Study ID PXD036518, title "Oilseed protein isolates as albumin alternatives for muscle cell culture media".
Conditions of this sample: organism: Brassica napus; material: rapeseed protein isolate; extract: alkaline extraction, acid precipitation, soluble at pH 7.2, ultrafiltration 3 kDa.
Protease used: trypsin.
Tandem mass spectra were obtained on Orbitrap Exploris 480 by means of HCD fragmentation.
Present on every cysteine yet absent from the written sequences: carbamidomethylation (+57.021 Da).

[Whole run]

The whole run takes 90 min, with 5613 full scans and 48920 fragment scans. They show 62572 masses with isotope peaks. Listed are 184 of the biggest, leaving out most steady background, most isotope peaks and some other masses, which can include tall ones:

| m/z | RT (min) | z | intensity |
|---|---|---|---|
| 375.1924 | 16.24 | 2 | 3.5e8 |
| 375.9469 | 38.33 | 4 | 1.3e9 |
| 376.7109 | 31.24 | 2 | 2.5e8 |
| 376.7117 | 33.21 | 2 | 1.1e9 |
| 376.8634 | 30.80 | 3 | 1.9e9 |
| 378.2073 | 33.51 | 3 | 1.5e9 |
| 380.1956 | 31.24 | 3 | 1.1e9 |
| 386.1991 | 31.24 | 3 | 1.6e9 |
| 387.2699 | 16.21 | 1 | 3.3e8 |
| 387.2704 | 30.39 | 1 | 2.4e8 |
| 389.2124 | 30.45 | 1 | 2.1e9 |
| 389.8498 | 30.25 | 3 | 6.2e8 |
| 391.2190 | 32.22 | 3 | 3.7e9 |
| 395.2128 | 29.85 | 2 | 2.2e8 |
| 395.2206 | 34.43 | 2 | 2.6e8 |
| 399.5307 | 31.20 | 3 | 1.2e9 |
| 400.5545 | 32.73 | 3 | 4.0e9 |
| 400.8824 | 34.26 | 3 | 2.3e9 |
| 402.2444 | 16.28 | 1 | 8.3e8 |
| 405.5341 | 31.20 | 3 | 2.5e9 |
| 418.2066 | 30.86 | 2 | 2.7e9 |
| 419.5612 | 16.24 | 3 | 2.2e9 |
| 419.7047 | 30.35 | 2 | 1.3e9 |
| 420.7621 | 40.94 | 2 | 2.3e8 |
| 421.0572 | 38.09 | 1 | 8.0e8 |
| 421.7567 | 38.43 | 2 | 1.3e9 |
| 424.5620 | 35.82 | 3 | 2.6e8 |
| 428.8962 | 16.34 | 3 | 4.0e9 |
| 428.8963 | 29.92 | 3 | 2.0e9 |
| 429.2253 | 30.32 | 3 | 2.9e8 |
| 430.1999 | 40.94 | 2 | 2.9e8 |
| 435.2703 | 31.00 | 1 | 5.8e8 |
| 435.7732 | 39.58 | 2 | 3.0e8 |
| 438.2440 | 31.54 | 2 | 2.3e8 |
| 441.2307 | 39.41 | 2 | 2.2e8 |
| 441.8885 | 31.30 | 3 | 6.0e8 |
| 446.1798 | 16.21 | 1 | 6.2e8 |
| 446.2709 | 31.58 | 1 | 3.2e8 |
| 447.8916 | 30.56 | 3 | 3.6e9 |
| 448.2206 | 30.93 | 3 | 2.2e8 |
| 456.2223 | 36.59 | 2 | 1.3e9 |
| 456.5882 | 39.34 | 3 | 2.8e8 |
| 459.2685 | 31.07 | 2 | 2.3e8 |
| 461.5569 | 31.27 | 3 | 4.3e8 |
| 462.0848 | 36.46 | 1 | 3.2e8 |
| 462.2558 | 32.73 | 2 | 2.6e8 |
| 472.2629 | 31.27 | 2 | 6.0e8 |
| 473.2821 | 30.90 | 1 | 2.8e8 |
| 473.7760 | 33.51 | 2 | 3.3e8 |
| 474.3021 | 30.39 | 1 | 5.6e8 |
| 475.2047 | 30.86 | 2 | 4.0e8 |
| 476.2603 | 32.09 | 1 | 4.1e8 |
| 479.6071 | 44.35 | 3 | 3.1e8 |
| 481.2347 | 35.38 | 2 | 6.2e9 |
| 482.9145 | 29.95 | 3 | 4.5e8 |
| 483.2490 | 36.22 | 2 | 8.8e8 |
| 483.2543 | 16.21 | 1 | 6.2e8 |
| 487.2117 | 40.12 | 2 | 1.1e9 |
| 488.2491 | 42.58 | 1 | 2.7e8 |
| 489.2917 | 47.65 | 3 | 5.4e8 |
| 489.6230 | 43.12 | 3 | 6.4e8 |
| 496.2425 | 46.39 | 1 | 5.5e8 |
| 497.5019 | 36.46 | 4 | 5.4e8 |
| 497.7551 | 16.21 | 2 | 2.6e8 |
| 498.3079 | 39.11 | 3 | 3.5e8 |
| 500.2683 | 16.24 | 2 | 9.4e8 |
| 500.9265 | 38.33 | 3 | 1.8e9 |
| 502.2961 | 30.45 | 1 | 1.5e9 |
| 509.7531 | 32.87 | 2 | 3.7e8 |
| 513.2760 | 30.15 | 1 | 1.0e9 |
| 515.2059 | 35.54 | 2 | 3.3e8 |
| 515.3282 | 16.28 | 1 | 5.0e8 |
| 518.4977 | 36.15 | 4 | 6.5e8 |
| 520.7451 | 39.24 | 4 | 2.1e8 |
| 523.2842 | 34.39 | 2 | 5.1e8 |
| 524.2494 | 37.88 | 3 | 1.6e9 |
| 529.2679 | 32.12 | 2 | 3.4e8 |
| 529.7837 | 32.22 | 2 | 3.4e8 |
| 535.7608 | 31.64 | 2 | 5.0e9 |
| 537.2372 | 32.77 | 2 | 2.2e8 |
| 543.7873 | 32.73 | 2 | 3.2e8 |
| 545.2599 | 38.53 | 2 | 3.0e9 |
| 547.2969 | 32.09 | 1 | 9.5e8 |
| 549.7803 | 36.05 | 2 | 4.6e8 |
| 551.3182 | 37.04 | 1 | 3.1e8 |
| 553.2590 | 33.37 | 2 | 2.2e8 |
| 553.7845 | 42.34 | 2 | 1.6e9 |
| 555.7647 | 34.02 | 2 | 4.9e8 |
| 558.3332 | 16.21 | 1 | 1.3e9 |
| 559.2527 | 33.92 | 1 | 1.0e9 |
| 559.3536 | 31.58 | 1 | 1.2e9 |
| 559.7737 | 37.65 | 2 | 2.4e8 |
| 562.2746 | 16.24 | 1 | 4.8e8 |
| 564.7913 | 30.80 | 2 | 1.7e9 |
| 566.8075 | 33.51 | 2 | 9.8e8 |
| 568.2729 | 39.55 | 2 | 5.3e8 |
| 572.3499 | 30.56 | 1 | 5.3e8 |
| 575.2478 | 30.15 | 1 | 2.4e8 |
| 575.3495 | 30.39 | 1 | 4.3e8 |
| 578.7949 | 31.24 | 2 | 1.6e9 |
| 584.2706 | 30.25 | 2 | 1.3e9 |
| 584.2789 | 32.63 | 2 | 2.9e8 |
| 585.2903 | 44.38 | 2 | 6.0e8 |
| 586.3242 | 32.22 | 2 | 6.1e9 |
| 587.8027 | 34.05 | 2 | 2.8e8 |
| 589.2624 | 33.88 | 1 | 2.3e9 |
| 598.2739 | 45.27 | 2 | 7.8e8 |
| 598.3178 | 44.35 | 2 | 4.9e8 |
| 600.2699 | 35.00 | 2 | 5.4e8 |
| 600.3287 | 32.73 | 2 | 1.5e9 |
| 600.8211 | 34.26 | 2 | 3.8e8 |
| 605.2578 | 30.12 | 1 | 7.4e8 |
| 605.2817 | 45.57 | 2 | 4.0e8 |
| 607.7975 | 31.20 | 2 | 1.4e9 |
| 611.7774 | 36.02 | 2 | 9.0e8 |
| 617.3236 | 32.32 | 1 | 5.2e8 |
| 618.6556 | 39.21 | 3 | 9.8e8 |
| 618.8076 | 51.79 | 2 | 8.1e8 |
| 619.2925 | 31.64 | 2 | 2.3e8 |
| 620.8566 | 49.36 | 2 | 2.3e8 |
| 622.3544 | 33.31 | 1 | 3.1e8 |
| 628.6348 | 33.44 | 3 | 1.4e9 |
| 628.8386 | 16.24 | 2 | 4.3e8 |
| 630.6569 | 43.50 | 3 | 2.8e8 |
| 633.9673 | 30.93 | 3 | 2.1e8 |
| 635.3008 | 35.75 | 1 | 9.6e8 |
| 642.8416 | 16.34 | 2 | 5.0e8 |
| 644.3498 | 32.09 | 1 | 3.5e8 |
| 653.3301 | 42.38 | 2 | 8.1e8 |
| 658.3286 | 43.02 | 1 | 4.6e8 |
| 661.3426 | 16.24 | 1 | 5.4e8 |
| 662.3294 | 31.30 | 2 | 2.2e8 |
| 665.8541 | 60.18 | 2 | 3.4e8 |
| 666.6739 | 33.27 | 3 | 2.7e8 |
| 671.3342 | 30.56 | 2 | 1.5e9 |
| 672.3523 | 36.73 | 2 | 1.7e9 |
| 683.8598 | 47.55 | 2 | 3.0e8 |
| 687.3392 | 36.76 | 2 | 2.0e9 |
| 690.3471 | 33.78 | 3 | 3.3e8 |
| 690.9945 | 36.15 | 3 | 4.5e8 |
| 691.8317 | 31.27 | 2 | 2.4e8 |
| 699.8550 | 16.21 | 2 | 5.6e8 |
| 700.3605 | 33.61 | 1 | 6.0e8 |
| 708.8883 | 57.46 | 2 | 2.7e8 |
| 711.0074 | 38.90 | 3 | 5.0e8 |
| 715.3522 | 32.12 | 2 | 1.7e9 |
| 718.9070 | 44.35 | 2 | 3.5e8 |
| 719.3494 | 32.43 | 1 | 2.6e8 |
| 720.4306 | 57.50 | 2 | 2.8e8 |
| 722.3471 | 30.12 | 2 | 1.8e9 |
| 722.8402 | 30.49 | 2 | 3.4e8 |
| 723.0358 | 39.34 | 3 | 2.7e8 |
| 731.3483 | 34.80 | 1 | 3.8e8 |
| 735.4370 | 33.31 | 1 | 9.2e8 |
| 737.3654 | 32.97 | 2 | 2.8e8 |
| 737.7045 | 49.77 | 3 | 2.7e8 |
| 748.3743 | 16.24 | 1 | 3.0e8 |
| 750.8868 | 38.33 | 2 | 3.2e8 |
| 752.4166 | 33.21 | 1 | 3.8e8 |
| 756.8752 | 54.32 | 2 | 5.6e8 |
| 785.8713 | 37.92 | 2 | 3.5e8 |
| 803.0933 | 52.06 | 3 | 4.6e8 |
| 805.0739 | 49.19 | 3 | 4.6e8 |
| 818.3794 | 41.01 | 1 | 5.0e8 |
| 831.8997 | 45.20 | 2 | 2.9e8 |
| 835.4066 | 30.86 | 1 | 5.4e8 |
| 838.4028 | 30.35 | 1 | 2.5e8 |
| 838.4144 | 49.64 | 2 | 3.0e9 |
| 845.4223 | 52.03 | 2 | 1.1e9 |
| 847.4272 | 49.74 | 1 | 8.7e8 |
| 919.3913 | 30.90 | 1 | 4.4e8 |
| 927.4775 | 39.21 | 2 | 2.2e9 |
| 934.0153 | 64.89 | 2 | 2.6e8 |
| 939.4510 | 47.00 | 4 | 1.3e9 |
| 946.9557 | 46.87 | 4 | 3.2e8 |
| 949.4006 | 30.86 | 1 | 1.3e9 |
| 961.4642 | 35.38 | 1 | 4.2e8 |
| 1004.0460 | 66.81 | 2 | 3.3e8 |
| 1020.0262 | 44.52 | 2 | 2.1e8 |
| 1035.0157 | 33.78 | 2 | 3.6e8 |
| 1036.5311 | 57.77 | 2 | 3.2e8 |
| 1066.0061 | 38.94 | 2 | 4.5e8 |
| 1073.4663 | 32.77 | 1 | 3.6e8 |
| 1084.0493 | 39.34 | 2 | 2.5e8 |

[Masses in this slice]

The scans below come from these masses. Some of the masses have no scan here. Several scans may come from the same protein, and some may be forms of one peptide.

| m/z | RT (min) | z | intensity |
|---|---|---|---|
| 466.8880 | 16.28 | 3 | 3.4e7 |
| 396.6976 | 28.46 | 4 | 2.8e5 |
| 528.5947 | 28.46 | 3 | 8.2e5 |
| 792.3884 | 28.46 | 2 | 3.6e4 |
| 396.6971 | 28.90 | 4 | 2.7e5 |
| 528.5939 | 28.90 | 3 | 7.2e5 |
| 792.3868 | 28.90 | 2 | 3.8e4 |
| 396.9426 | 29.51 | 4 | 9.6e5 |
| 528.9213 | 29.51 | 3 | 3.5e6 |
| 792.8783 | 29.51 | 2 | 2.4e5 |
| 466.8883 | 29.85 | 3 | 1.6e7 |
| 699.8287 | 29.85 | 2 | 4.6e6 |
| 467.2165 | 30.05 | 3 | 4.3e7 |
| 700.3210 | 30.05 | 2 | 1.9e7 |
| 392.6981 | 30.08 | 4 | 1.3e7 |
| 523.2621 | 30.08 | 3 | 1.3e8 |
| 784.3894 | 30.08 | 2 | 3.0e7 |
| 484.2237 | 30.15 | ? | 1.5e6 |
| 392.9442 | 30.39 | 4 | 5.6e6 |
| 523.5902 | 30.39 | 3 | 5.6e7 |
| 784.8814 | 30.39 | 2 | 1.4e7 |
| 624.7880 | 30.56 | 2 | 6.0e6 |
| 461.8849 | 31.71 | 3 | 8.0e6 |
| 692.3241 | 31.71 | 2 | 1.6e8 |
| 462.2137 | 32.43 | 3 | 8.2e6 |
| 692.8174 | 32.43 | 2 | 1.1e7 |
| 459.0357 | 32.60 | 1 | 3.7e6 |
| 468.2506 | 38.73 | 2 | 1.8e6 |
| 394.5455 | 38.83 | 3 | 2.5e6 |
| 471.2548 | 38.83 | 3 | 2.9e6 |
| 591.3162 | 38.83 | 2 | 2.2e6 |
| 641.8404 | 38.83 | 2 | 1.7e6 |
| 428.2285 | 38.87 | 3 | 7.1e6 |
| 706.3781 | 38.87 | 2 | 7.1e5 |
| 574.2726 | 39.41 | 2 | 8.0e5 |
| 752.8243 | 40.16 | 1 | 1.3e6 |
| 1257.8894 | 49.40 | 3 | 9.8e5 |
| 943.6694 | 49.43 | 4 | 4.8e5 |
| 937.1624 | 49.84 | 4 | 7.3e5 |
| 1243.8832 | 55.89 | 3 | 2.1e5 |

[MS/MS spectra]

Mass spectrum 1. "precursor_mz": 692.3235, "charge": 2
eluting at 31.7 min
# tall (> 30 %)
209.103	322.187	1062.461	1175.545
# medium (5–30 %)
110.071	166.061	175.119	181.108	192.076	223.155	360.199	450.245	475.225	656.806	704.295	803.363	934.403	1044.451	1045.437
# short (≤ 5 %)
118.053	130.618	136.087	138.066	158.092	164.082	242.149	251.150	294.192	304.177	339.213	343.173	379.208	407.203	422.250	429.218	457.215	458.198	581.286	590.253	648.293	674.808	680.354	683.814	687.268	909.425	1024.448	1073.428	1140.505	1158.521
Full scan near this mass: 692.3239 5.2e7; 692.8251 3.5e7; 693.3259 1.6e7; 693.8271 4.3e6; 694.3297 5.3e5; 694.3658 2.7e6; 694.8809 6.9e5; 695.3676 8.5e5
Ions assigned:
175.119,y1
360.199,y3
475.225,y4
590.253,y5
704.295,y6
803.363,y7
934.403,y8
1062.461,y9
1175.545,y10
656.806,y11^2+
209.103,b2
322.187,b3
450.245,b4
581.286,b5
680.354,b6
909.425,b8
1024.448,b9
158.092,y1-17
343.173,y3-17
457.215,y4-18
458.198,y4-17
687.268,y6-17
1044.451,y9-18
1045.437,y9-17
1158.521,y10-17
648.293,y11-17^2+
304.177,b3-18
181.108,a2
294.192,a3
422.250,a4
683.814,parent-17^2+
223.155,internal HI-28
242.149,internal IQ
251.150,internal HI
379.208,internal HIQ
110.071,immonium H
Best candidate: AHIQMVNDN(+0.98)GQR - 99%
Source protein: a variant or close relative of Cruciferin CRU4 (CRU4, P33522)

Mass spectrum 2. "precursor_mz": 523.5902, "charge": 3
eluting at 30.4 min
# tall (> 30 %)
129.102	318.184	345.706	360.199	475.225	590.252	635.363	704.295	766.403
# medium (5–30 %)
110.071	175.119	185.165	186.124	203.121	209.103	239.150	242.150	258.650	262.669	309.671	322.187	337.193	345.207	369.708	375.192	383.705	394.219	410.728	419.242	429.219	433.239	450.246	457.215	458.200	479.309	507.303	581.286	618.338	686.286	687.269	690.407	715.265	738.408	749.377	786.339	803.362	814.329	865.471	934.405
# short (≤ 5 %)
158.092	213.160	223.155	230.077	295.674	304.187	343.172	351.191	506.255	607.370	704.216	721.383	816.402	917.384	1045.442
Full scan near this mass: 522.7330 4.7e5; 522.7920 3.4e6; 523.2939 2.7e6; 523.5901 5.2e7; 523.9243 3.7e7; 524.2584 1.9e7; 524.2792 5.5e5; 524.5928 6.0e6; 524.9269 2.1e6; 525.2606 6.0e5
Relative to scan 1, this peptide measures about 185.12 Da heavier. The peaks in common include scan 1's y1, y3, y4, y5, y6, y7 and y8. Shifted by that mass: scan 1's b2 to 394.219 (b4 here), b3 to 507.303 (b5 here), b4 to 635.363 (b6 here), b5 to 766.403 (b7 here), b6 to 865.471 (b8 here).
Ions assigned:
175.119,y1
360.199,y3
475.225,y4
590.252,y5
704.295,y6
803.362,y7
934.405,y8
186.124,b2
394.219,b4
507.303,b5
635.363,b6
318.184,b6^2+
766.403,b7
383.705,b7^2+
865.471,b8
433.239,b8^2+
158.092,y1-17
343.172,y3-17
457.215,y4-18
458.200,y4-17
686.286,y6-18
687.269,y6-17
786.339,y7-17
917.384,y8-17
1045.442,y9-17
239.150,b3-18
618.338,b6-17
309.671,b6-17^2+
749.377,b7-17
375.192,b7-17^2+
479.309,a5
607.370,a6
738.408,a7
209.103,internal AH
230.077,internal ND
242.150,internal IQ
322.187,internal AHI
450.246,internal AHIQ
110.071,immonium H
Best candidate: GKAHIQMVNDN(+0.98)GQR - 99%
Source protein: a variant or close relative of Cruciferin CRU4 (CRU4, P33522)

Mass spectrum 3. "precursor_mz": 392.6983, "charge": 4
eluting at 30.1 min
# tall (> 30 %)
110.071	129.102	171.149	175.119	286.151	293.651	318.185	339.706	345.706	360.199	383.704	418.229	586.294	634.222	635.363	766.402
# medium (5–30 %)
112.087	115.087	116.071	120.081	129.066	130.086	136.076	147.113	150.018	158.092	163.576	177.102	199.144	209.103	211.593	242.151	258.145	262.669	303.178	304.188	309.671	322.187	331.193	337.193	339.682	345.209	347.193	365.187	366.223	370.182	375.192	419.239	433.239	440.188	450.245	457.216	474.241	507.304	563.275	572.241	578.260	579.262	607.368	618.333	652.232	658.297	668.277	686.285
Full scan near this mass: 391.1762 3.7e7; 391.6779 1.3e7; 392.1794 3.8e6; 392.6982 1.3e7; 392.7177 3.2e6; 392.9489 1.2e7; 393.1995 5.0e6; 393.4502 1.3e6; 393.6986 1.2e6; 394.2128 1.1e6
Relative to scan 2, this peptide measures about 0.98 Da lighter. The peaks in common include that scan's b5, b6, b6^2+, b7, b7^2+, b8^2+, y1 and y3. Moved by the same mass: that scan's y4 to 474.241.
Ions assigned:
175.119,y1
303.178,y2
360.199,y3
474.241,y4
507.304,b5
635.363,b6
318.185,b6^2+
766.402,b7
383.704,b7^2+
433.239,b8^2+
158.092,y1-17
286.151,y2-17
457.216,y4-17
572.241,y5-17
686.285,y6-17
120.081,b3-18^2+
618.333,b6-17
309.671,b6-17^2+
375.192,b7-17^2+
607.368,a6
209.103,internal AH
242.151,internal IQ
322.187,internal AHI
450.245,internal AHIQ
110.071,immonium H
112.087,immonium R-17
Best candidate: GKAHIQMVNDNGQR - 99%
Source protein: a variant or close relative of Cruciferin CRU4 (CRU4, P33522)

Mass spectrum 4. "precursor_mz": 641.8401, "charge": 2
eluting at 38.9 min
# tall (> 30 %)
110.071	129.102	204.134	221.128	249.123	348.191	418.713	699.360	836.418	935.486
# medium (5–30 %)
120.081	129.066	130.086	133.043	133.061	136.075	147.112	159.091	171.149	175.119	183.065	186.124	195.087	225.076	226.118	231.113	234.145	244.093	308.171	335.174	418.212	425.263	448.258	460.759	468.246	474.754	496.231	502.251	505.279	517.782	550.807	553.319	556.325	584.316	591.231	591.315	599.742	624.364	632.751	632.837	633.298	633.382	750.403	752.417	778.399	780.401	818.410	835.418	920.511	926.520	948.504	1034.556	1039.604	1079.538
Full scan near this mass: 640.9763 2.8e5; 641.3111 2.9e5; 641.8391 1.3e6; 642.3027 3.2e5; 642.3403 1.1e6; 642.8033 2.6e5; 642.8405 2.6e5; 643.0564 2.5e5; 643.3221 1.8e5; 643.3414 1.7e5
Ions assigned:
147.112,y1
204.134,y2
335.174,y3
448.258,y4
505.279,y5
699.360,y7
836.418,y8
418.713,y8^2+
935.486,y9
468.246,y9^2+
1034.556,y10
517.782,y10^2+
591.315,y11^2+
249.123,b2
348.191,b3
584.316,b5
778.399,b7
835.418,b8
418.212,b8^2+
948.504,b9
474.754,b9^2+
1079.538,b10
129.102,y1-18
130.086,y1-17
186.124,y2-18
231.113,b2-18
221.128,a2
556.325,a5
750.403,a7
920.511,a9
632.837,parent-18^2+
195.087,internal HG
308.171,internal HGL
110.071,immonium H
120.081,immonium F
Best candidate: TFVVHGHGLMGK - 99%
Source protein: a variant or close relative of Cruciferin CRU4 (CRU4, P33522)

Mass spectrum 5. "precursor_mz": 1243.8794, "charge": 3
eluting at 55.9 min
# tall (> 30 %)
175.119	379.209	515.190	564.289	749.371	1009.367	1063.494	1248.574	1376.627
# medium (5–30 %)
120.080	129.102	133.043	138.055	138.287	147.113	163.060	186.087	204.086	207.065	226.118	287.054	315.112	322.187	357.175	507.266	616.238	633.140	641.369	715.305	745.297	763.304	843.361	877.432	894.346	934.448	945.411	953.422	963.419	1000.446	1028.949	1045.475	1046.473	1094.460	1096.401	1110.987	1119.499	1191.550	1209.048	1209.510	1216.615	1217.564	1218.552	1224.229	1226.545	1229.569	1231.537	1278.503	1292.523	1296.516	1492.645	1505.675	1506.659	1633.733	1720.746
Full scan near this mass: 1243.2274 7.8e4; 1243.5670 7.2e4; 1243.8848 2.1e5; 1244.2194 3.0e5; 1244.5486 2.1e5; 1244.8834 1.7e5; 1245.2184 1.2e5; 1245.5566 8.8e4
Ions assigned:
175.119,y1
322.187,y2
379.209,y3
507.266,y4
564.289,y5
749.371,y7
877.432,y8
934.448,y9
1063.494,y10
1191.550,y11
1248.574,y12
1376.627,y13
1505.675,y14
1633.733,y15
1720.746,y16
953.422,y18^2+
1119.499,y21^2+
1217.564,y23^2+
715.305,b7
963.419,b9
1094.460,b10
1296.516,b12
1492.645,b14
1045.475,y10-18
1046.473,y10-17
1231.537,y12-17
1110.987,y21-17^2+
1209.048,y23-17^2+
945.411,b9-18
1278.503,b12-18
186.087,internal GQ
315.112,internal PGC
515.190,internal PGCAE
616.238,internal PGCAET
120.080,immonium F
133.043,immonium C(cam)
Best candidate: VTPGCAETFMDSPVFGQGQSQEQGQEGQGQGQGFR - 99%
Source protein: a variant or close relative of Cruciferin CRU4 (CRU4, P33522)

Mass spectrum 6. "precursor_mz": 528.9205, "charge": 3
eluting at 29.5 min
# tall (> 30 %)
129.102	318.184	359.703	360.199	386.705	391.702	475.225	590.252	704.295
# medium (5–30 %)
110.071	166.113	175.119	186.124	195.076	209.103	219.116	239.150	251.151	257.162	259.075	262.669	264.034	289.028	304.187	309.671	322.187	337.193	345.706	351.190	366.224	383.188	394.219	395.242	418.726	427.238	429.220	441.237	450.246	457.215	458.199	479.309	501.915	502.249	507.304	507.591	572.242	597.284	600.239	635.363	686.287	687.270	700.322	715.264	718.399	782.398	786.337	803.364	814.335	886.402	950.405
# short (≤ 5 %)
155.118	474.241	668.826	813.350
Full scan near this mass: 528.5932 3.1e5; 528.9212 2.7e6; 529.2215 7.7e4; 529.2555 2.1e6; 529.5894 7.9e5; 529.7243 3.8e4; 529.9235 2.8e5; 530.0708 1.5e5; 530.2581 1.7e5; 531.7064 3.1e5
Compared with scan 2, this peptide measures about 15.99 Da heavier. Recurring here: scan 2's b6, b6^2+, y1, y3, y4, y5, y6 and y7. Moved by the same mass, divided by the ion's charge: that scan's b7 to 782.398, b7^2+ to 391.702, b8^2+ to 441.237, y8 to 950.405.
Ions assigned:
175.119,y1
360.199,y3
475.225,y4
590.252,y5
704.295,y6
803.364,y7
950.405,y8
700.322,y12^2+
186.124,b2
257.162,b3
394.219,b4
507.304,b5
635.363,b6
318.184,b6^2+
782.398,b7
391.702,b7^2+
441.237,b8^2+
457.215,y4-18
458.199,y4-17
572.242,y5-18
686.287,y6-18
687.270,y6-17
786.337,y7-17
886.402,y8-64
239.150,b3-18
309.671,b6-17^2+
718.399,b7-64
383.188,b7-17^2+
366.224,a4
479.309,a5
507.591,parent-64^3+
209.103,internal AH
251.151,internal HI
322.187,internal AHI
450.246,internal AHIQ
110.071,immonium H
Best candidate: GKAHIQM(+15.99)VNDN(+0.98)GQR - 98%
Source protein: a variant or close relative of Cruciferin CRU4 (CRU4, P33522)

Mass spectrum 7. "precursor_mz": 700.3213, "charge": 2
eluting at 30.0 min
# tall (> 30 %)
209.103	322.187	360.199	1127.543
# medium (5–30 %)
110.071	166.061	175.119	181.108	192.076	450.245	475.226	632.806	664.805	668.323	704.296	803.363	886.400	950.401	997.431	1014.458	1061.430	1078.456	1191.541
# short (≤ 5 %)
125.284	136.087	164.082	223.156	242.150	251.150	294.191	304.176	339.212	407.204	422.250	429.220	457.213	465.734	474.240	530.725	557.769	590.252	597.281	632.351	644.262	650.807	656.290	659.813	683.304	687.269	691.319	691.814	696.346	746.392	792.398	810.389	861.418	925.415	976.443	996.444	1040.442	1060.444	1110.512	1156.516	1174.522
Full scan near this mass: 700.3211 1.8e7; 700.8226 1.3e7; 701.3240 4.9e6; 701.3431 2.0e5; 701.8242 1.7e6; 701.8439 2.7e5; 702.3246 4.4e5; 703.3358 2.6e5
Compared with scan 1, this peptide measures about 16.00 Da heavier. Shared peaks include that scan's b3, b4, y1, y3, y4, y5, y6 and y7. Shifted by that mass: that scan's b5 to 597.281, b6 to 696.346, b8 to 925.415, b9 to 1040.442, y8 to 950.401.
Ions assigned:
175.119,y1
360.199,y3
475.226,y4
590.252,y5
704.296,y6
803.363,y7
950.401,y8
1078.456,y9
1191.541,y10
664.805,y11^2+
209.103,b2
322.187,b3
450.245,b4
597.281,b5
696.346,b6
810.389,b7
925.415,b8
1040.442,b9
457.213,y4-18
687.269,y6-17
886.400,y8-64
1014.458,y9-64
1060.444,y9-18
1061.430,y9-17
530.725,y9-18^2+
1127.543,y10-64
1174.522,y10-17
632.806,y11-64^2+
656.290,y11-17^2+
304.176,b3-18
632.351,b6-64
746.392,b7-64
861.418,b8-64
976.443,b9-64
181.108,a2
294.191,a3
422.250,a4
668.323,parent-64^2+
691.319,parent-18^2+
691.814,parent-17^2+
223.156,internal HI-28
242.150,internal IQ
251.150,internal HI
110.071,immonium H
Best candidate: AHIQM(+15.99)VNDN(+0.98)GQR - 99%
Source protein: a variant or close relative of Cruciferin CRU4 (CRU4, P33522)

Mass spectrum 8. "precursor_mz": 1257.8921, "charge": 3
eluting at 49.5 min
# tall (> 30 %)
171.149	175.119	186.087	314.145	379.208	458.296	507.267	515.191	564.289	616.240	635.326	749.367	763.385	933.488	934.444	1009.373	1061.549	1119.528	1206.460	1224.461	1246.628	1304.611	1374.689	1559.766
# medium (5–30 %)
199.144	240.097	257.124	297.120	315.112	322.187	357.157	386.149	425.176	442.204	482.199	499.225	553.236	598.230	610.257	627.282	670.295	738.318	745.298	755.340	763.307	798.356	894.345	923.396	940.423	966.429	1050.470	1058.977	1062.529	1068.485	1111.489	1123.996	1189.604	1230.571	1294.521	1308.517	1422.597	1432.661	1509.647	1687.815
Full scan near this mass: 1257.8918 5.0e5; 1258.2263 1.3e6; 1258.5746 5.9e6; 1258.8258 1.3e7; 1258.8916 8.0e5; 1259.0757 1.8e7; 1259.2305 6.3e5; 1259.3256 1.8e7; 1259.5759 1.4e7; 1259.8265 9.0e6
Ions assigned:
175.119,y1
322.187,y2
379.208,y3
507.267,y4
564.289,y5
749.367,y7
934.444,y9
1119.528,y11
1304.611,y13
1432.661,y14
966.429,y19^2+
1058.977,y21^2+
1230.571,y24^2+
1050.470,y21-17^2+
1123.996,y22-17^2+
314.145,internal QGQ
315.112,internal PGC
386.149,internal PGCA
515.191,internal PGCAE
616.240,internal PGCAET
Best candidate: VTPGCAETFM(+15.99)DSPVFGQGQGQEQGQGQGQGQGQGFR - 90%
Source protein: a variant or close relative of Cruciferin CRU4 (CRU4, P33522)

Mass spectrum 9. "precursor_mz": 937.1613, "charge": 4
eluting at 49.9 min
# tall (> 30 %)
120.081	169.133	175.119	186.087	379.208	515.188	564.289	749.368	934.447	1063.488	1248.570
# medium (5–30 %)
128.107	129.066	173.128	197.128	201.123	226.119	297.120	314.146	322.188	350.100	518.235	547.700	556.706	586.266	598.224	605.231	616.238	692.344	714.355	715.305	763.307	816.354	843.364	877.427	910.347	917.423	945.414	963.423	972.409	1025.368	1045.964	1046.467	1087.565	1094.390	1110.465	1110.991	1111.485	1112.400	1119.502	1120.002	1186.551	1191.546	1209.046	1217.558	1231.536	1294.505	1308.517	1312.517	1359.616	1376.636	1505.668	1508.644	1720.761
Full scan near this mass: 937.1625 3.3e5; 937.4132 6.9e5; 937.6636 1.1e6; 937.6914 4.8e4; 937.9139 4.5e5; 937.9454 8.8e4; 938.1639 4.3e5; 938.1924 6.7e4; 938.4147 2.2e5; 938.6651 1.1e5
Relative to scan 5, the neutral mass is about 16.00 Da heavier. The peaks in common include scan 5's y10, y11, y12, y13, y14, y16, y21^2+ and y23^2+. Shifted by that mass: that scan's b10 to 1110.465, b12 to 1312.517, b14 to 1508.644.
Ions assigned:
175.119,y1
322.188,y2
379.208,y3
564.289,y5
692.344,y6
749.368,y7
877.427,y8
934.447,y9
1063.488,y10
1191.546,y11
1248.570,y12
1376.636,y13
1505.668,y14
1720.761,y16
1045.964,y20^2+
1119.502,y21^2+
1217.558,y23^2+
201.123,b2
586.266,b6
715.305,b7
816.354,b8
963.423,b9
1110.465,b10
1312.517,b12
1508.644,b14
917.423,y9-17
1046.467,y10-17
1231.536,y12-17
1110.991,y21-17^2+
1209.046,y23-17^2+
945.414,b9-18
1294.505,b12-18
173.128,a2
169.133,internal PV-28
186.087,internal GQ
197.128,internal PV
314.146,internal QGQ
350.100,internal M(+15.99)DS
515.188,internal PGCAE
616.238,internal PGCAET
120.081,immonium F
1111.485,y21-17^2+ iso1
1120.002,y21^2+ iso1
Best candidate: VTPGCAETFM(+15.99)DSPVFGQGQSQEQGQEGQGQGQGFR - 99%
Source protein: a variant or close relative of Cruciferin CRU4 (CRU4, P33522)

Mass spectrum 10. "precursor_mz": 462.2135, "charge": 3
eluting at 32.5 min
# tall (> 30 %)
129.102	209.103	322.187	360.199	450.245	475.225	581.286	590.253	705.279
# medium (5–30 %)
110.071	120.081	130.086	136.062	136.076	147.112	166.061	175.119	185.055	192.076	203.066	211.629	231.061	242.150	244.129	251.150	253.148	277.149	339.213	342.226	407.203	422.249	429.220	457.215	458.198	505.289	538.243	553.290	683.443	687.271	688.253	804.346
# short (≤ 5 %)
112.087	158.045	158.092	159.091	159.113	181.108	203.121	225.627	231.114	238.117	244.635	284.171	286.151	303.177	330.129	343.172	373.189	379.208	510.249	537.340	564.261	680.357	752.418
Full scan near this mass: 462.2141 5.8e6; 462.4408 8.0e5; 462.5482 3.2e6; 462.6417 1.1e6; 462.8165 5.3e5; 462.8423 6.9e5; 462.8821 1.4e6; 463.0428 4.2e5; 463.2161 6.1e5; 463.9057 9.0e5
Relative to scan 1, this peptide measures about 0.99 Da heavier. Shared peaks include scan 1's b3, b4, b5, b6, y1, y3, y4 and y5. Moved by the same mass: that scan's y6 to 705.279, y7 to 804.346.
Ions assigned:
175.119,y1
303.177,y2
360.199,y3
475.225,y4
238.117,y4^2+
590.253,y5
705.279,y6
804.346,y7
209.103,b2
322.187,b3
450.245,b4
225.627,b4^2+
581.286,b5
680.357,b6
158.092,y1-17
286.151,y2-17
343.172,y3-17
457.215,y4-18
458.198,y4-17
687.271,y6-18
688.253,y6-17
564.261,b5-17
181.108,a2
422.249,a4
553.290,a5
203.066,internal N(+0.98)D-28
203.121,internal MV-28
231.061,internal N(+0.98)D
231.114,internal MV
242.150,internal IQ
251.150,internal HI
330.129,internal VN(+0.98)D
373.189,internal IQM
379.208,internal HIQ
510.249,internal HIQM
110.071,immonium H
112.087,immonium R-17
Best candidate: AHIQMVN(+0.98)DN(+0.98)GQR - 99%
Source protein: a variant or close relative of Cruciferin CRU4 (CRU4, P33522)

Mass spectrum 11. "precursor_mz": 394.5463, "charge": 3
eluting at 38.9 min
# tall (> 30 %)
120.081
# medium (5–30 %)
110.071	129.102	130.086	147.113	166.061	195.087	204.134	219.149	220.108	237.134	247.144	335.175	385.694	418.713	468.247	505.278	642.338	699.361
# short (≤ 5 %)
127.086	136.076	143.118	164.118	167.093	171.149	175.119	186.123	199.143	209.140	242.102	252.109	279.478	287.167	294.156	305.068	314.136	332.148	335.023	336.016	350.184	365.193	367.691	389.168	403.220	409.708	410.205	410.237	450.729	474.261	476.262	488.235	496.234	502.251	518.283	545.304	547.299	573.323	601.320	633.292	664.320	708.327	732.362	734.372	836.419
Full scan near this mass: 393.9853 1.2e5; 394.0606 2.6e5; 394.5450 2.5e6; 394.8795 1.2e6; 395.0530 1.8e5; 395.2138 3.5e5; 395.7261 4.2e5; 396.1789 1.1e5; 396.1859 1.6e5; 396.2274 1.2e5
Against scan 4, this peptide measures about 101.05 Da lighter. The two peak together, so the shorter may have broken off the longer in the ion source. Shared peaks include scan 4's y1, y2, y3, y5, y7, y8, y8^2+ and y9^2+. Moved by the same mass, divided by the ion's charge: that scan's b3 to 247.144 (b2 here), b8 to 734.372 (b7 here), b8^2+ to 367.691 (b7^2+ here).
Ions assigned:
147.113,y1
204.134,y2
335.175,y3
505.278,y5
642.338,y6
699.361,y7
350.184,y7^2+
836.419,y8
418.713,y8^2+
279.478,y8^3+
468.247,y9^2+
247.144,b2
734.372,b7
367.691,b7^2+
129.102,y1-18
130.086,y1-17
186.123,y2-18
219.149,a2
167.093,internal HG-28
171.149,internal VV-28
195.087,internal HG
199.143,internal VV
209.140,internal VH-28
237.134,internal VH
252.109,internal GHG
294.156,internal VHG
332.148,internal HGH
365.193,internal GHGL
389.168,internal HGHG
110.071,immonium H
120.081,immonium F
Best candidate: FVVHGHGLMGK - 99%
Source protein: a variant or close relative of Cruciferin CRU4 (CRU4, P33522)

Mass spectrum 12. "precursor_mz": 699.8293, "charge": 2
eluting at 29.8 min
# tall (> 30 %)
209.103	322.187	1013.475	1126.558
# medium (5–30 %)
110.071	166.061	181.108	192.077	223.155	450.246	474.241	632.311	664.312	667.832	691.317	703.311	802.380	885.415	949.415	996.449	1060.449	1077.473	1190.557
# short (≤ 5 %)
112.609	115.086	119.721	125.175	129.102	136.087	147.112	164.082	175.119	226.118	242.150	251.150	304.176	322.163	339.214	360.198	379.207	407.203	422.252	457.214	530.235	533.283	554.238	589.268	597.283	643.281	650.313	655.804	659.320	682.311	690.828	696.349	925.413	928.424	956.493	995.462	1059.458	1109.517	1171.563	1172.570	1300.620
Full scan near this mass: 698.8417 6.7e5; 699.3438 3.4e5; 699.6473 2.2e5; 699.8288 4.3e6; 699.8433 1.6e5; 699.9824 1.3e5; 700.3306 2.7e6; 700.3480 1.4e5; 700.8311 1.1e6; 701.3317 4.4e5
Compared with scan 7, this peptide measures about 0.98 Da lighter. The peaks in common include that scan's b2, b3, b4, b5, b6, b8, y1 and y3. Shifted by that mass: scan 7's y4 to 474.241, y5 to 589.268, y6 to 703.311, y7 to 802.380, y8 to 949.415.
Ions assigned:
175.119,y1
360.198,y3
474.241,y4
589.268,y5
703.311,y6
802.380,y7
949.415,y8
1077.473,y9
1190.557,y10
664.312,y11^2+
209.103,b2
322.187,b3
450.246,b4
597.283,b5
696.349,b6
925.413,b8
457.214,y4-17
885.415,y8-64
1013.475,y9-64
1059.458,y9-18
1060.449,y9-17
530.235,y9-18^2+
1126.558,y10-64
632.311,y11-64^2+
655.804,y11-17^2+
304.176,b3-18
533.283,b5-64
181.108,a2
422.252,a4
667.832,parent-64^2+
690.828,parent-18^2+
691.317,parent-17^2+
223.155,internal HI-28
242.150,internal IQ
251.150,internal HI
379.207,internal HIQ
110.071,immonium H
Best candidate: AHIQM(+15.99)VNDNGQR - 99%
Source protein: a variant or close relative of Cruciferin CRU4 (CRU4, P33522)

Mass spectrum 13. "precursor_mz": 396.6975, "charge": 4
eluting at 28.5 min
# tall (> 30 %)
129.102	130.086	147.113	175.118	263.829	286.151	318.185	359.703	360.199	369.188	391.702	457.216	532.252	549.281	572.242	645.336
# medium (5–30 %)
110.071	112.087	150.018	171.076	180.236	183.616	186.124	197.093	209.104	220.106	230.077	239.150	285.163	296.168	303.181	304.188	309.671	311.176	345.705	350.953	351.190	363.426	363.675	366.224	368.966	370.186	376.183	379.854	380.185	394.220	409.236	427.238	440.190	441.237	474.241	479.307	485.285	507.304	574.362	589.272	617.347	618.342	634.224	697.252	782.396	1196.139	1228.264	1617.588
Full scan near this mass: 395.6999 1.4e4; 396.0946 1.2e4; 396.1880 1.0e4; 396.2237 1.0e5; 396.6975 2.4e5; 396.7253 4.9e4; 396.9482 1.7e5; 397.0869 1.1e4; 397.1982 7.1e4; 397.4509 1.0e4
Compared with scan 6, the neutral mass is about 0.98 Da lighter. Shared peaks include scan 6's b4, b5, b6^2+, b7, b7^2+, b8^2+, y1 and y3. Shifted by that mass: that scan's y4 to 474.241, y5 to 589.272.
Ions assigned:
175.118,y1
303.181,y2
360.199,y3
474.241,y4
589.272,y5
186.124,b2
394.220,b4
507.304,b5
318.185,b6^2+
782.396,b7
391.702,b7^2+
441.237,b8^2+
286.151,y2-17
457.216,y4-17
572.242,y5-17
239.150,b3-18
617.347,b6-18
618.342,b6-17
309.671,b6-17^2+
366.224,a4
479.307,a5
110.071,immonium H
112.087,immonium R-17
Best candidate: GKAHIQM(+15.99)VNDNGQR - 99%
Source protein: a variant or close relative of Cruciferin CRU4 (CRU4, P33522)

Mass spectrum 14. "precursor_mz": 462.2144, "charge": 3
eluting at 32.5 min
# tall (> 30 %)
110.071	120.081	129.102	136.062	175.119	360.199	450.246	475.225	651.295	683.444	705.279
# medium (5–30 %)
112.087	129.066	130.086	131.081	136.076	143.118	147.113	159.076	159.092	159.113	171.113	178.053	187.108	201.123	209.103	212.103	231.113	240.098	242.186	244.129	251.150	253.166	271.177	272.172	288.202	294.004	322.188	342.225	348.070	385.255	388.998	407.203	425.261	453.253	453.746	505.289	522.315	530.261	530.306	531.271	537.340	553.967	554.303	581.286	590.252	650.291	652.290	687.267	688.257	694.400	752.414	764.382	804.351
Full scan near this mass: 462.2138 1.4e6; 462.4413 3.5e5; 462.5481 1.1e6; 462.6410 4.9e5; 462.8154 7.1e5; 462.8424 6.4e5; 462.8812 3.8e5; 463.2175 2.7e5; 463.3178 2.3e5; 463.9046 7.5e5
The same precursor as scan 10 and at about the same time. Recurring here: scan 10's b4, b5, y1, y3, y4, y5, y6 and y7.
Ions assigned:
175.119,y1
360.199,y3
475.225,y4
590.252,y5
705.279,y6
804.351,y7
209.103,b2
322.188,b3
450.246,b4
581.286,b5
687.267,y6-18
688.257,y6-17
110.071,immonium H
112.087,immonium R-17
Best candidate: AHIQMVN(+0.98)DN(+0.98)GQR - 99%
Source protein: a variant or close relative of Cruciferin CRU4 (CRU4, P33522)

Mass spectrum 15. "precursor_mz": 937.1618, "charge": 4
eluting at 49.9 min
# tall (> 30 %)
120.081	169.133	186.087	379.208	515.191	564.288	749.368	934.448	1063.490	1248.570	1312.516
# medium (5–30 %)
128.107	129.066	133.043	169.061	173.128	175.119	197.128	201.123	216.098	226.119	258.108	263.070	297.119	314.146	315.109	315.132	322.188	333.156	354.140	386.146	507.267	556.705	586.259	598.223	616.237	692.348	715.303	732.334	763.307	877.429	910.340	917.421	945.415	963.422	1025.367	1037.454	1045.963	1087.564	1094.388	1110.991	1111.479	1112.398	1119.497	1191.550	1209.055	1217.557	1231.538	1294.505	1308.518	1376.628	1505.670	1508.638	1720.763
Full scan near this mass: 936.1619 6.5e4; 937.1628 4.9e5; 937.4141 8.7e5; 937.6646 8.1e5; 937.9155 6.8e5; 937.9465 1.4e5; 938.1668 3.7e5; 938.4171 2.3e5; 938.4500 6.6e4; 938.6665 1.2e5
The same precursor as scan 9 and at about the same time. The peaks in common include that scan's y11, y12, y13, y14, y16, y20^2+, y21^2+ and y23^2+.
Ions assigned:
175.119,y1
322.188,y2
379.208,y3
507.267,y4
564.288,y5
692.348,y6
749.368,y7
877.429,y8
934.448,y9
1063.490,y10
1191.550,y11
1248.570,y12
1376.628,y13
1505.670,y14
1720.763,y16
1045.963,y20^2+
1119.497,y21^2+
1217.557,y23^2+
201.123,b2
586.259,b6
715.303,b7
963.422,b9
1312.516,b12
1508.638,b14
732.334,y7-17
917.421,y9-17
1231.538,y12-17
1037.454,y20-17^2+
1110.991,y21-17^2+
1209.055,y23-17^2+
945.415,b9-18
1294.505,b12-18
173.128,a2
169.133,internal PV-28
186.087,internal GQ
197.128,internal PV
216.098,internal QS
258.108,internal QE
263.070,internal M(+15.99)D
297.119,internal EQG-18
314.146,internal QGQ
315.109,internal PGC
315.132,internal EQG
333.156,internal FGQ
386.146,internal PGCA
515.191,internal PGCAE
616.237,internal PGCAET
120.081,immonium F
133.043,immonium C(cam)
Best candidate: VTPGCAETFM(+15.99)DSPVFGQGQSQEQGQEGQGQGQGFR - 99%
Source protein: a variant or close relative of Cruciferin CRU4 (CRU4, P33522)

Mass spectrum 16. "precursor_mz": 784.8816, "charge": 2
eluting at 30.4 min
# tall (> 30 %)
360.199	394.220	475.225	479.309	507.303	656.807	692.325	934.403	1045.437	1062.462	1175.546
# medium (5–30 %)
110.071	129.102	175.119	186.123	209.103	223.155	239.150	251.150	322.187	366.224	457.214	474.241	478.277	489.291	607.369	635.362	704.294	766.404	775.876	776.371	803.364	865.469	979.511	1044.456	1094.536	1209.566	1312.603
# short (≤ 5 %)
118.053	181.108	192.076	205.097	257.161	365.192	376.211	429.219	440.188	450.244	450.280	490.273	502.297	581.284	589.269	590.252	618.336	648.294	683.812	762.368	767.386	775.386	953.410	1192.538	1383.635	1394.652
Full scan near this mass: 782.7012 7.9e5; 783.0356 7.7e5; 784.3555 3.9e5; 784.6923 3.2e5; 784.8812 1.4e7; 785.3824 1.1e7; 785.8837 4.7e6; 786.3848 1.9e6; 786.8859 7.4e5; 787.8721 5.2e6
Same neutral mass as scan 2, at another charge and at about the same time. Recurring here: that scan's b8, y1, y3, y4, y5, y6, y7 and y8.
Ions assigned:
175.119,y1
360.199,y3
475.225,y4
590.252,y5
704.294,y6
803.364,y7
934.403,y8
1062.462,y9
1175.546,y10
1312.603,y11
656.807,y11^2+
1383.635,y12
692.325,y12^2+
186.123,b2
257.161,b3
394.220,b4
507.303,b5
635.362,b6
766.404,b7
865.469,b8
979.511,b9
1094.536,b10
1209.566,b11
1394.652,b13
457.214,y4-18
1044.456,y9-18
1045.437,y9-17
648.294,y11-17^2+
683.812,y12-17^2+
239.150,b3-18
376.211,b4-18
489.291,b5-18
490.273,b5-17
618.336,b6-17
1192.538,b11-17
366.224,a4
479.309,a5
607.369,a6
775.876,parent-18^2+
776.371,parent-17^2+
181.108,internal AH-28
209.103,internal AH
223.155,internal HI-28
251.150,internal HI
322.187,internal AHI
450.244,internal AHIQ
450.280,internal KAHI
110.071,immonium H
Best candidate: GKAHIQMVNDN(+0.98)GQR - 99%
Source protein: a variant or close relative of Cruciferin CRU4 (CRU4, P33522)

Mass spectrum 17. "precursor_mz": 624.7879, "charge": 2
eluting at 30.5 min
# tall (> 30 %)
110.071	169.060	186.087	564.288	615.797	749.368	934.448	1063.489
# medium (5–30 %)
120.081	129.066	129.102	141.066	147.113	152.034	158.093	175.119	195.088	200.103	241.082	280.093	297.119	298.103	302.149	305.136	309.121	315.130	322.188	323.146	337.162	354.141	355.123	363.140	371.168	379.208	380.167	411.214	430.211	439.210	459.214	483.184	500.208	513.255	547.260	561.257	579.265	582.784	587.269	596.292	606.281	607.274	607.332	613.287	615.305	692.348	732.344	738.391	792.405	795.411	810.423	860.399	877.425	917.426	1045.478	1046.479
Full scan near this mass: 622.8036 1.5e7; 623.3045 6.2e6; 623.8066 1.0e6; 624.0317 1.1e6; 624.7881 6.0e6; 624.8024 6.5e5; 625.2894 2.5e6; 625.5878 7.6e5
Compared with scan 5, the neutral mass is about 2481.06 Da lighter. The peaks in common include that scan's y1, y2, y3, y5, y7, y8, y9 and y10.
Ions assigned:
175.119,y1
322.188,y2
379.208,y3
564.288,y5
692.348,y6
749.368,y7
877.425,y8
934.448,y9
1063.489,y10
186.087,b2
315.130,b3
500.208,b5
547.260,y5-17
732.344,y7-17
860.399,y8-17
917.426,y9-17
459.214,y9-17^2+
1045.478,y10-18
587.269,y11-18^2+
169.060,b2-17
297.119,b3-18
298.103,b3-17
354.141,b4-18
355.123,b4-17
483.184,b5-17
158.093,a2
371.168,internal GQGQ
120.081,immonium F
Best candidate: GQEGQGQGQGFR - 99%
Source protein: a variant or close relative of Cruciferin CRU4 (CRU4, P33522)

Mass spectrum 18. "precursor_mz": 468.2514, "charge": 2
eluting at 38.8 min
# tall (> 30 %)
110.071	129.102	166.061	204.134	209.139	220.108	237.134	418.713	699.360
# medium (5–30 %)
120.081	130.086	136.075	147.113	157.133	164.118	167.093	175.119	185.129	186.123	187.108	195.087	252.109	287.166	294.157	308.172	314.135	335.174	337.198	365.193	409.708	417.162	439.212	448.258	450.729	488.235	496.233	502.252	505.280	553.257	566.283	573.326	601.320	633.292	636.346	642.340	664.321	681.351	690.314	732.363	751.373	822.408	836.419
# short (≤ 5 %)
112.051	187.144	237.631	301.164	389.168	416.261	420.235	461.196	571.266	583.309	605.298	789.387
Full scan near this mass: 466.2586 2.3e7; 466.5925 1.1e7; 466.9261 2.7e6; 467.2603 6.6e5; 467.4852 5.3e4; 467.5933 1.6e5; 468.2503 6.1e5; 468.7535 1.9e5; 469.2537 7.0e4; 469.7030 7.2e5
Relative to scan 11, the neutral mass is about 246.13 Da lighter. The peaks in common include that scan's y1, y2, y3, y5, y6, y7, y8 and y8^2+. Moved by the same mass: scan 11's b7 to 488.235 (b5 here).
Ions assigned:
147.113,y1
204.134,y2
335.174,y3
448.258,y4
505.280,y5
642.340,y6
699.360,y7
836.419,y8
418.713,y8^2+
237.134,b2
294.157,b3
488.235,b5
601.320,b6
301.164,b6^2+
732.363,b7
789.387,b8
129.102,y1-18
130.086,y1-17
186.123,y2-18
187.108,y2-17
583.309,b6-18
209.139,a2
573.326,a6
167.093,internal HG-28
195.087,internal HG
252.109,internal GHG
308.172,internal HGL
365.193,internal GHGL
389.168,internal HGHG
439.212,internal HGLM
110.071,immonium H
Best candidate: VHGHGLMGK - 90%
Source protein: a variant or close relative of Cruciferin CRU4 (CRU4, P33522)

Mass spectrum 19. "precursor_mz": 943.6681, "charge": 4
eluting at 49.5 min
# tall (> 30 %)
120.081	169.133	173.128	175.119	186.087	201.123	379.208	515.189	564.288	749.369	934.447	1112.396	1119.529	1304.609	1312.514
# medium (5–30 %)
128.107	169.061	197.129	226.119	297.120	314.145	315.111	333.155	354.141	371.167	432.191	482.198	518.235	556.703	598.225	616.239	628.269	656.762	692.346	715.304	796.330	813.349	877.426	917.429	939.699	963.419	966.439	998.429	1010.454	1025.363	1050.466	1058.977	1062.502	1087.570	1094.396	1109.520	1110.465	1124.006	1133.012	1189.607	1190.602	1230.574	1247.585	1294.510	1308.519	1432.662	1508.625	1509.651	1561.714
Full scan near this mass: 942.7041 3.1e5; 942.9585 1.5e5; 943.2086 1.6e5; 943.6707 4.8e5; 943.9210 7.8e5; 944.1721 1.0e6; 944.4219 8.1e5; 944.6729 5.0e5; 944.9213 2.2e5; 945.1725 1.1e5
Same neutral mass as scan 8, in a different charge state and at about the same time. Shared peaks include scan 8's y7, y9, y11, y13, y14, y19^2+, y21^2+ and y24^2+.
Ions assigned:
175.119,y1
379.208,y3
564.288,y5
692.346,y6
749.369,y7
877.426,y8
934.447,y9
1062.502,y10
1119.529,y11
1247.585,y12
1304.609,y13
1432.662,y14
1561.714,y15
966.439,y19^2+
1058.977,y21^2+
1230.574,y24^2+
201.123,b2
715.304,b7
963.419,b9
1110.465,b10
1312.514,b12
1508.625,b14
917.429,y9-17
1050.466,y21-17^2+
1124.006,y22-17^2+
1294.510,b12-18
173.128,a2
169.133,internal PV-28
186.087,internal GQ
197.129,internal PV
314.145,internal QGQ
315.111,internal PGC
333.155,internal FGQ
371.167,internal GQGQ
515.189,internal PGCAE
616.239,internal PGCAET
120.081,immonium F
Best candidate: VTPGCAETFM(+15.99)DSPVFGQGQGQEQGQGQGQGQGQGFR - 99%
Source protein: a variant or close relative of Cruciferin CRU4 (CRU4, P33522)

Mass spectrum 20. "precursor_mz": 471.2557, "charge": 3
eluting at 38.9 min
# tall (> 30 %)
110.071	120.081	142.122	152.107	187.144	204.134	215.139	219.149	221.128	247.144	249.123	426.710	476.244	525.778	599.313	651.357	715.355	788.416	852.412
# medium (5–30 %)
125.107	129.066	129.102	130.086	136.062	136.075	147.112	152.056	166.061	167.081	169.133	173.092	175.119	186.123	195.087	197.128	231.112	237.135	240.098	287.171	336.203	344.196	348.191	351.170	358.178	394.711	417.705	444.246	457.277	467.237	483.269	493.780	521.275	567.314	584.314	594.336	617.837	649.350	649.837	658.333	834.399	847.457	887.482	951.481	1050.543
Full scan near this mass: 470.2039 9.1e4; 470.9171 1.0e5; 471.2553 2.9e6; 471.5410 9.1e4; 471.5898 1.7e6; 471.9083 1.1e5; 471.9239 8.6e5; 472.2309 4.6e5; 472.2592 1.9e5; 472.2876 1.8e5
Ions assigned:
147.112,y1
204.134,y2
351.170,y3
521.275,y5
658.333,y6
715.355,y7
358.178,y7^2+
852.412,y8
426.710,y8^2+
951.481,y9
476.244,y9^2+
1050.543,y10
525.778,y10^2+
599.313,y11^2+
649.837,y12^2+
215.139,b2
129.102,y1-18
130.086,y1-17
186.123,y2-18
287.171,y3-64
457.277,y5-64
594.336,y6-64
651.357,y7-64
788.416,y8-64
394.711,y8-64^2+
887.482,y9-64
444.246,y9-64^2+
493.780,y10-64^2+
567.314,y11-64^2+
617.837,y12-64^2+
197.128,b2-18
344.196,b3-18
187.144,a2
195.087,internal HG
219.149,internal FV-28
221.128,internal TF-28
231.112,internal TF-18
237.135,internal VH
247.144,internal FV
249.123,internal TF
336.203,internal VVH
348.191,internal TFV
483.269,internal FVVH
110.071,immonium H
120.081,immonium F
Best candidate: LTFVVHGHGLM(+15.99)GK - 99%
Source protein: a variant or close relative of Cruciferin CRU4 (CRU4, P33522)

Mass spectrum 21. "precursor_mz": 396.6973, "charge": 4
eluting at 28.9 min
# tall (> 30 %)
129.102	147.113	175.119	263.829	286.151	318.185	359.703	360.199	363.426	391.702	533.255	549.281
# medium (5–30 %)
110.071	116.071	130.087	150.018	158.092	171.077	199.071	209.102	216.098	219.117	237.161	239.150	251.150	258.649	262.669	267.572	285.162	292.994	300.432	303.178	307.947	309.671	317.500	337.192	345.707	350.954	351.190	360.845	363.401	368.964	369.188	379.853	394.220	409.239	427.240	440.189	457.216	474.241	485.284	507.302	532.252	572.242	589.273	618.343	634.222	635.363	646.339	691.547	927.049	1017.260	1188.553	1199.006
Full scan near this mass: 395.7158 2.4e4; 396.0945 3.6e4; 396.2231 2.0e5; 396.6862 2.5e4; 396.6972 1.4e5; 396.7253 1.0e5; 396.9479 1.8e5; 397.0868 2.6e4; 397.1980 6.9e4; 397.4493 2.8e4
Same precursor as scan 13 and at about the same time. The peaks in common include scan 13's b5, b6^2+, b7^2+, y1, y2, y3, y4 and y5.
Ions assigned:
175.119,y1
303.178,y2
360.199,y3
474.241,y4
589.273,y5
394.220,b4
507.302,b5
635.363,b6
318.185,b6^2+
391.702,b7^2+
158.092,y1-17
286.151,y2-17
457.216,y4-17
572.242,y5-17
239.150,b3-18
309.671,b6-17^2+
110.071,immonium H
Best candidate: GKAHIQM(+15.99)VNDNGQR - 99%
Source protein: a variant or close relative of Cruciferin CRU4 (CRU4, P33522)

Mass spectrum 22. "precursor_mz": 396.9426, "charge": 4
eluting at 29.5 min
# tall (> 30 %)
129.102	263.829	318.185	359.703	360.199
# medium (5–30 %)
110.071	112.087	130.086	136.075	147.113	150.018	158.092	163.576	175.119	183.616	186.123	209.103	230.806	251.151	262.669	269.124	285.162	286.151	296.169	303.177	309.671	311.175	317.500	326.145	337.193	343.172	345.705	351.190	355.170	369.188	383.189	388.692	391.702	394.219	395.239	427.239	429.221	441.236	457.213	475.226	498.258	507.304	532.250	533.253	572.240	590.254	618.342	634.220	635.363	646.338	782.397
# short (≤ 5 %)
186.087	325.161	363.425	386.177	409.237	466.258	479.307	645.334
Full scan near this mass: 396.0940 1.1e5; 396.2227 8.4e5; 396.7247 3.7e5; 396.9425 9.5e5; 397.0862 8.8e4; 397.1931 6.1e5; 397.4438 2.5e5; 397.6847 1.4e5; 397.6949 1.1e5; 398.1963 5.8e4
Same neutral mass as scan 6, in a different charge state and at about the same time. Recurring here: that scan's b6^2+, b7, b7^2+, b8^2+, y1, y3, y4 and y5.
Ions assigned:
175.119,y1
303.177,y2
360.199,y3
475.226,y4
590.254,y5
186.123,b2
394.219,b4
507.304,b5
635.363,b6
318.185,b6^2+
782.397,b7
391.702,b7^2+
441.236,b8^2+
498.258,b9^2+
158.092,y1-17
286.151,y2-17
343.172,y3-17
457.213,y4-18
572.240,y5-18
309.671,b6-17^2+
383.189,b7-17^2+
479.307,a5
186.087,internal GQ
209.103,internal AH
251.151,internal HI
110.071,immonium H
112.087,immonium R-17
Best candidate: GKAHIQM(+15.99)VNDN(+0.98)GQR - 90%
Source protein: a variant or close relative of Cruciferin CRU4 (CRU4, P33522)

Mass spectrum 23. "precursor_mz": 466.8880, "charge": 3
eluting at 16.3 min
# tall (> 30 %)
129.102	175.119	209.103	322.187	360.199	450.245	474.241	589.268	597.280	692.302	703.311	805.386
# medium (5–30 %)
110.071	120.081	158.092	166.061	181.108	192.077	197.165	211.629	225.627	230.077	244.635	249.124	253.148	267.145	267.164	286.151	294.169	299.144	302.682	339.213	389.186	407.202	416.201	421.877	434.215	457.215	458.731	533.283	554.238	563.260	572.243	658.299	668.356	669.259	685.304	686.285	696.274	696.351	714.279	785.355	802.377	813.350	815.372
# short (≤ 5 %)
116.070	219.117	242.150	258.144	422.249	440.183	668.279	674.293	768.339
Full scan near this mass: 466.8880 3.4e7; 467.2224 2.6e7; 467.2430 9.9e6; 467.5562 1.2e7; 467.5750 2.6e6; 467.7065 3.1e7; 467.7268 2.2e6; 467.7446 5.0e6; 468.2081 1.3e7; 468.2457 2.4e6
The same neutral mass as scan 12, at another charge, but 14 min earlier. Shared peaks include that scan's b5, b6, y1, y3, y4, y5, y6 and y7.
Ions assigned:
175.119,y1
360.199,y3
474.241,y4
589.268,y5
703.311,y6
802.377,y7
209.103,b2
322.187,b3
450.245,b4
225.627,b4^2+
597.280,b5
299.144,b5^2+
696.351,b6
158.092,y1-17
286.151,y2-17
457.215,y4-17
572.243,y5-17
685.304,y6-18
686.285,y6-17
785.355,y7-17
533.283,b5-64
181.108,a2
422.249,a4
668.356,a6
230.077,internal ND
242.150,internal IQ
389.186,internal IQM(+15.99)
110.071,immonium H
Best candidate: AHIQM(+15.99)VNDNGQR - 99%
Source protein: a variant or close relative of Cruciferin CRU4 (CRU4, P33522)

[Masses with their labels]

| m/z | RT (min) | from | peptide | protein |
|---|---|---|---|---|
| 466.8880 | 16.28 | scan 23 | AHIQM(+15.99)VNDNGQR | a variant or close relative of CRU4 |
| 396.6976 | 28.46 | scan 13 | GKAHIQM(+15.99)VNDNGQR | a variant or close relative of CRU4 |
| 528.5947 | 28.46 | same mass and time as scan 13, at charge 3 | GKAHIQM(+15.99)VNDNGQR | a variant or close relative of CRU4 |
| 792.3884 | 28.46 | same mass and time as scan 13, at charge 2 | GKAHIQM(+15.99)VNDNGQR | a variant or close relative of CRU4 |
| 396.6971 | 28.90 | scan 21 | GKAHIQM(+15.99)VNDNGQR | a variant or close relative of CRU4 |
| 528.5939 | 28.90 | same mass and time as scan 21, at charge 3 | GKAHIQM(+15.99)VNDNGQR | a variant or close relative of CRU4 |
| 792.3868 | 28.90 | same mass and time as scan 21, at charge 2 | GKAHIQM(+15.99)VNDNGQR | a variant or close relative of CRU4 |
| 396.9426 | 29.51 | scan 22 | GKAHIQM(+15.99)VNDN(+0.98)GQR | a variant or close relative of CRU4 |
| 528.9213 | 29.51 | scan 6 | GKAHIQM(+15.99)VNDN(+0.98)GQR | a variant or close relative of CRU4 |
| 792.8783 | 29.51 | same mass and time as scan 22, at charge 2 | GKAHIQM(+15.99)VNDN(+0.98)GQR | a variant or close relative of CRU4 |
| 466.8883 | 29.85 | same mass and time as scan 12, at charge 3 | AHIQM(+15.99)VNDNGQR | a variant or close relative of CRU4 |
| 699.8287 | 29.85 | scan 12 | AHIQM(+15.99)VNDNGQR | a variant or close relative of CRU4 |
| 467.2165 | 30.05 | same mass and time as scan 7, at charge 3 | AHIQM(+15.99)VNDN(+0.98)GQR | a variant or close relative of CRU4 |
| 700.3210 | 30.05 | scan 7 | AHIQM(+15.99)VNDN(+0.98)GQR | a variant or close relative of CRU4 |
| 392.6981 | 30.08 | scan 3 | GKAHIQMVNDNGQR | a variant or close relative of CRU4 |
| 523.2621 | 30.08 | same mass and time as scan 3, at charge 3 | GKAHIQMVNDNGQR | a variant or close relative of CRU4 |
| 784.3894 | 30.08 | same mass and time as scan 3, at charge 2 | GKAHIQMVNDNGQR | a variant or close relative of CRU4 |
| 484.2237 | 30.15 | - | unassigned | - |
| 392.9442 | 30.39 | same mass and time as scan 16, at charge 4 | GKAHIQMVNDN(+0.98)GQR | a variant or close relative of CRU4 |
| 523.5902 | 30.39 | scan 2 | GKAHIQMVNDN(+0.98)GQR | a variant or close relative of CRU4 |
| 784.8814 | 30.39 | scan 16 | GKAHIQMVNDN(+0.98)GQR | a variant or close relative of CRU4 |
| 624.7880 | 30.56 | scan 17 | GQEGQGQGQGFR | a variant or close relative of CRU4 |
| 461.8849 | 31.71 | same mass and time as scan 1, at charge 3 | AHIQMVNDN(+0.98)GQR | a variant or close relative of CRU4 |
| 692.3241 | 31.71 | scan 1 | AHIQMVNDN(+0.98)GQR | a variant or close relative of CRU4 |
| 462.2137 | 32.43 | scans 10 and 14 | AHIQMVN(+0.98)DN(+0.98)GQR | a variant or close relative of CRU4 |
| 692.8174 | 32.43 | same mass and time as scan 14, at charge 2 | AHIQMVN(+0.98)DN(+0.98)GQR | a variant or close relative of CRU4 |
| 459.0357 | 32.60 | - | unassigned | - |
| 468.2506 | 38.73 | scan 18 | VHGHGLMGK | a variant or close relative of CRU4 |
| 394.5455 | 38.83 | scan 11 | FVVHGHGLMGK | a variant or close relative of CRU4 |
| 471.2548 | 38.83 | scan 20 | LTFVVHGHGLM(+15.99)GK | a variant or close relative of CRU4 |
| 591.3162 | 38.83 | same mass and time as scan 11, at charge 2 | FVVHGHGLMGK | a variant or close relative of CRU4 |
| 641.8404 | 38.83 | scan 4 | TFVVHGHGLMGK | a variant or close relative of CRU4 |
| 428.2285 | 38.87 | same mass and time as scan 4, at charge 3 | TFVVHGHGLMGK | a variant or close relative of CRU4 |
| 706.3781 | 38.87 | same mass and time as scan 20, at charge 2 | LTFVVHGHGLM(+15.99)GK | a variant or close relative of CRU4 |
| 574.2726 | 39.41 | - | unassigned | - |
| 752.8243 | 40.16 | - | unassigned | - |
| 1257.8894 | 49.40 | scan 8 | VTPGCAETFM(+15.99)DSPVFGQGQGQEQGQGQGQGQGQGFR | a variant or close relative of CRU4 |
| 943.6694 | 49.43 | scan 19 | VTPGCAETFM(+15.99)DSPVFGQGQGQEQGQGQGQGQGQGFR | a variant or close relative of CRU4 |
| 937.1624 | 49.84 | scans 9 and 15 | VTPGCAETFM(+15.99)DSPVFGQGQSQEQGQEGQGQGQGFR | a variant or close relative of CRU4 |
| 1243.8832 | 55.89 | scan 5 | VTPGCAETFMDSPVFGQGQSQEQGQEGQGQGQGFR | a variant or close relative of CRU4 |

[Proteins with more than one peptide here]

- Scans 1, 2, 3, 4, 5, 6, 7, 8, 9, 10, 11, 12, 13, 14, 15, 16, 17, 18, 19, 20, 21, 22 and 23: 9 peptides of Cruciferin CRU4 (CRU4, P33522) or of its close relatives.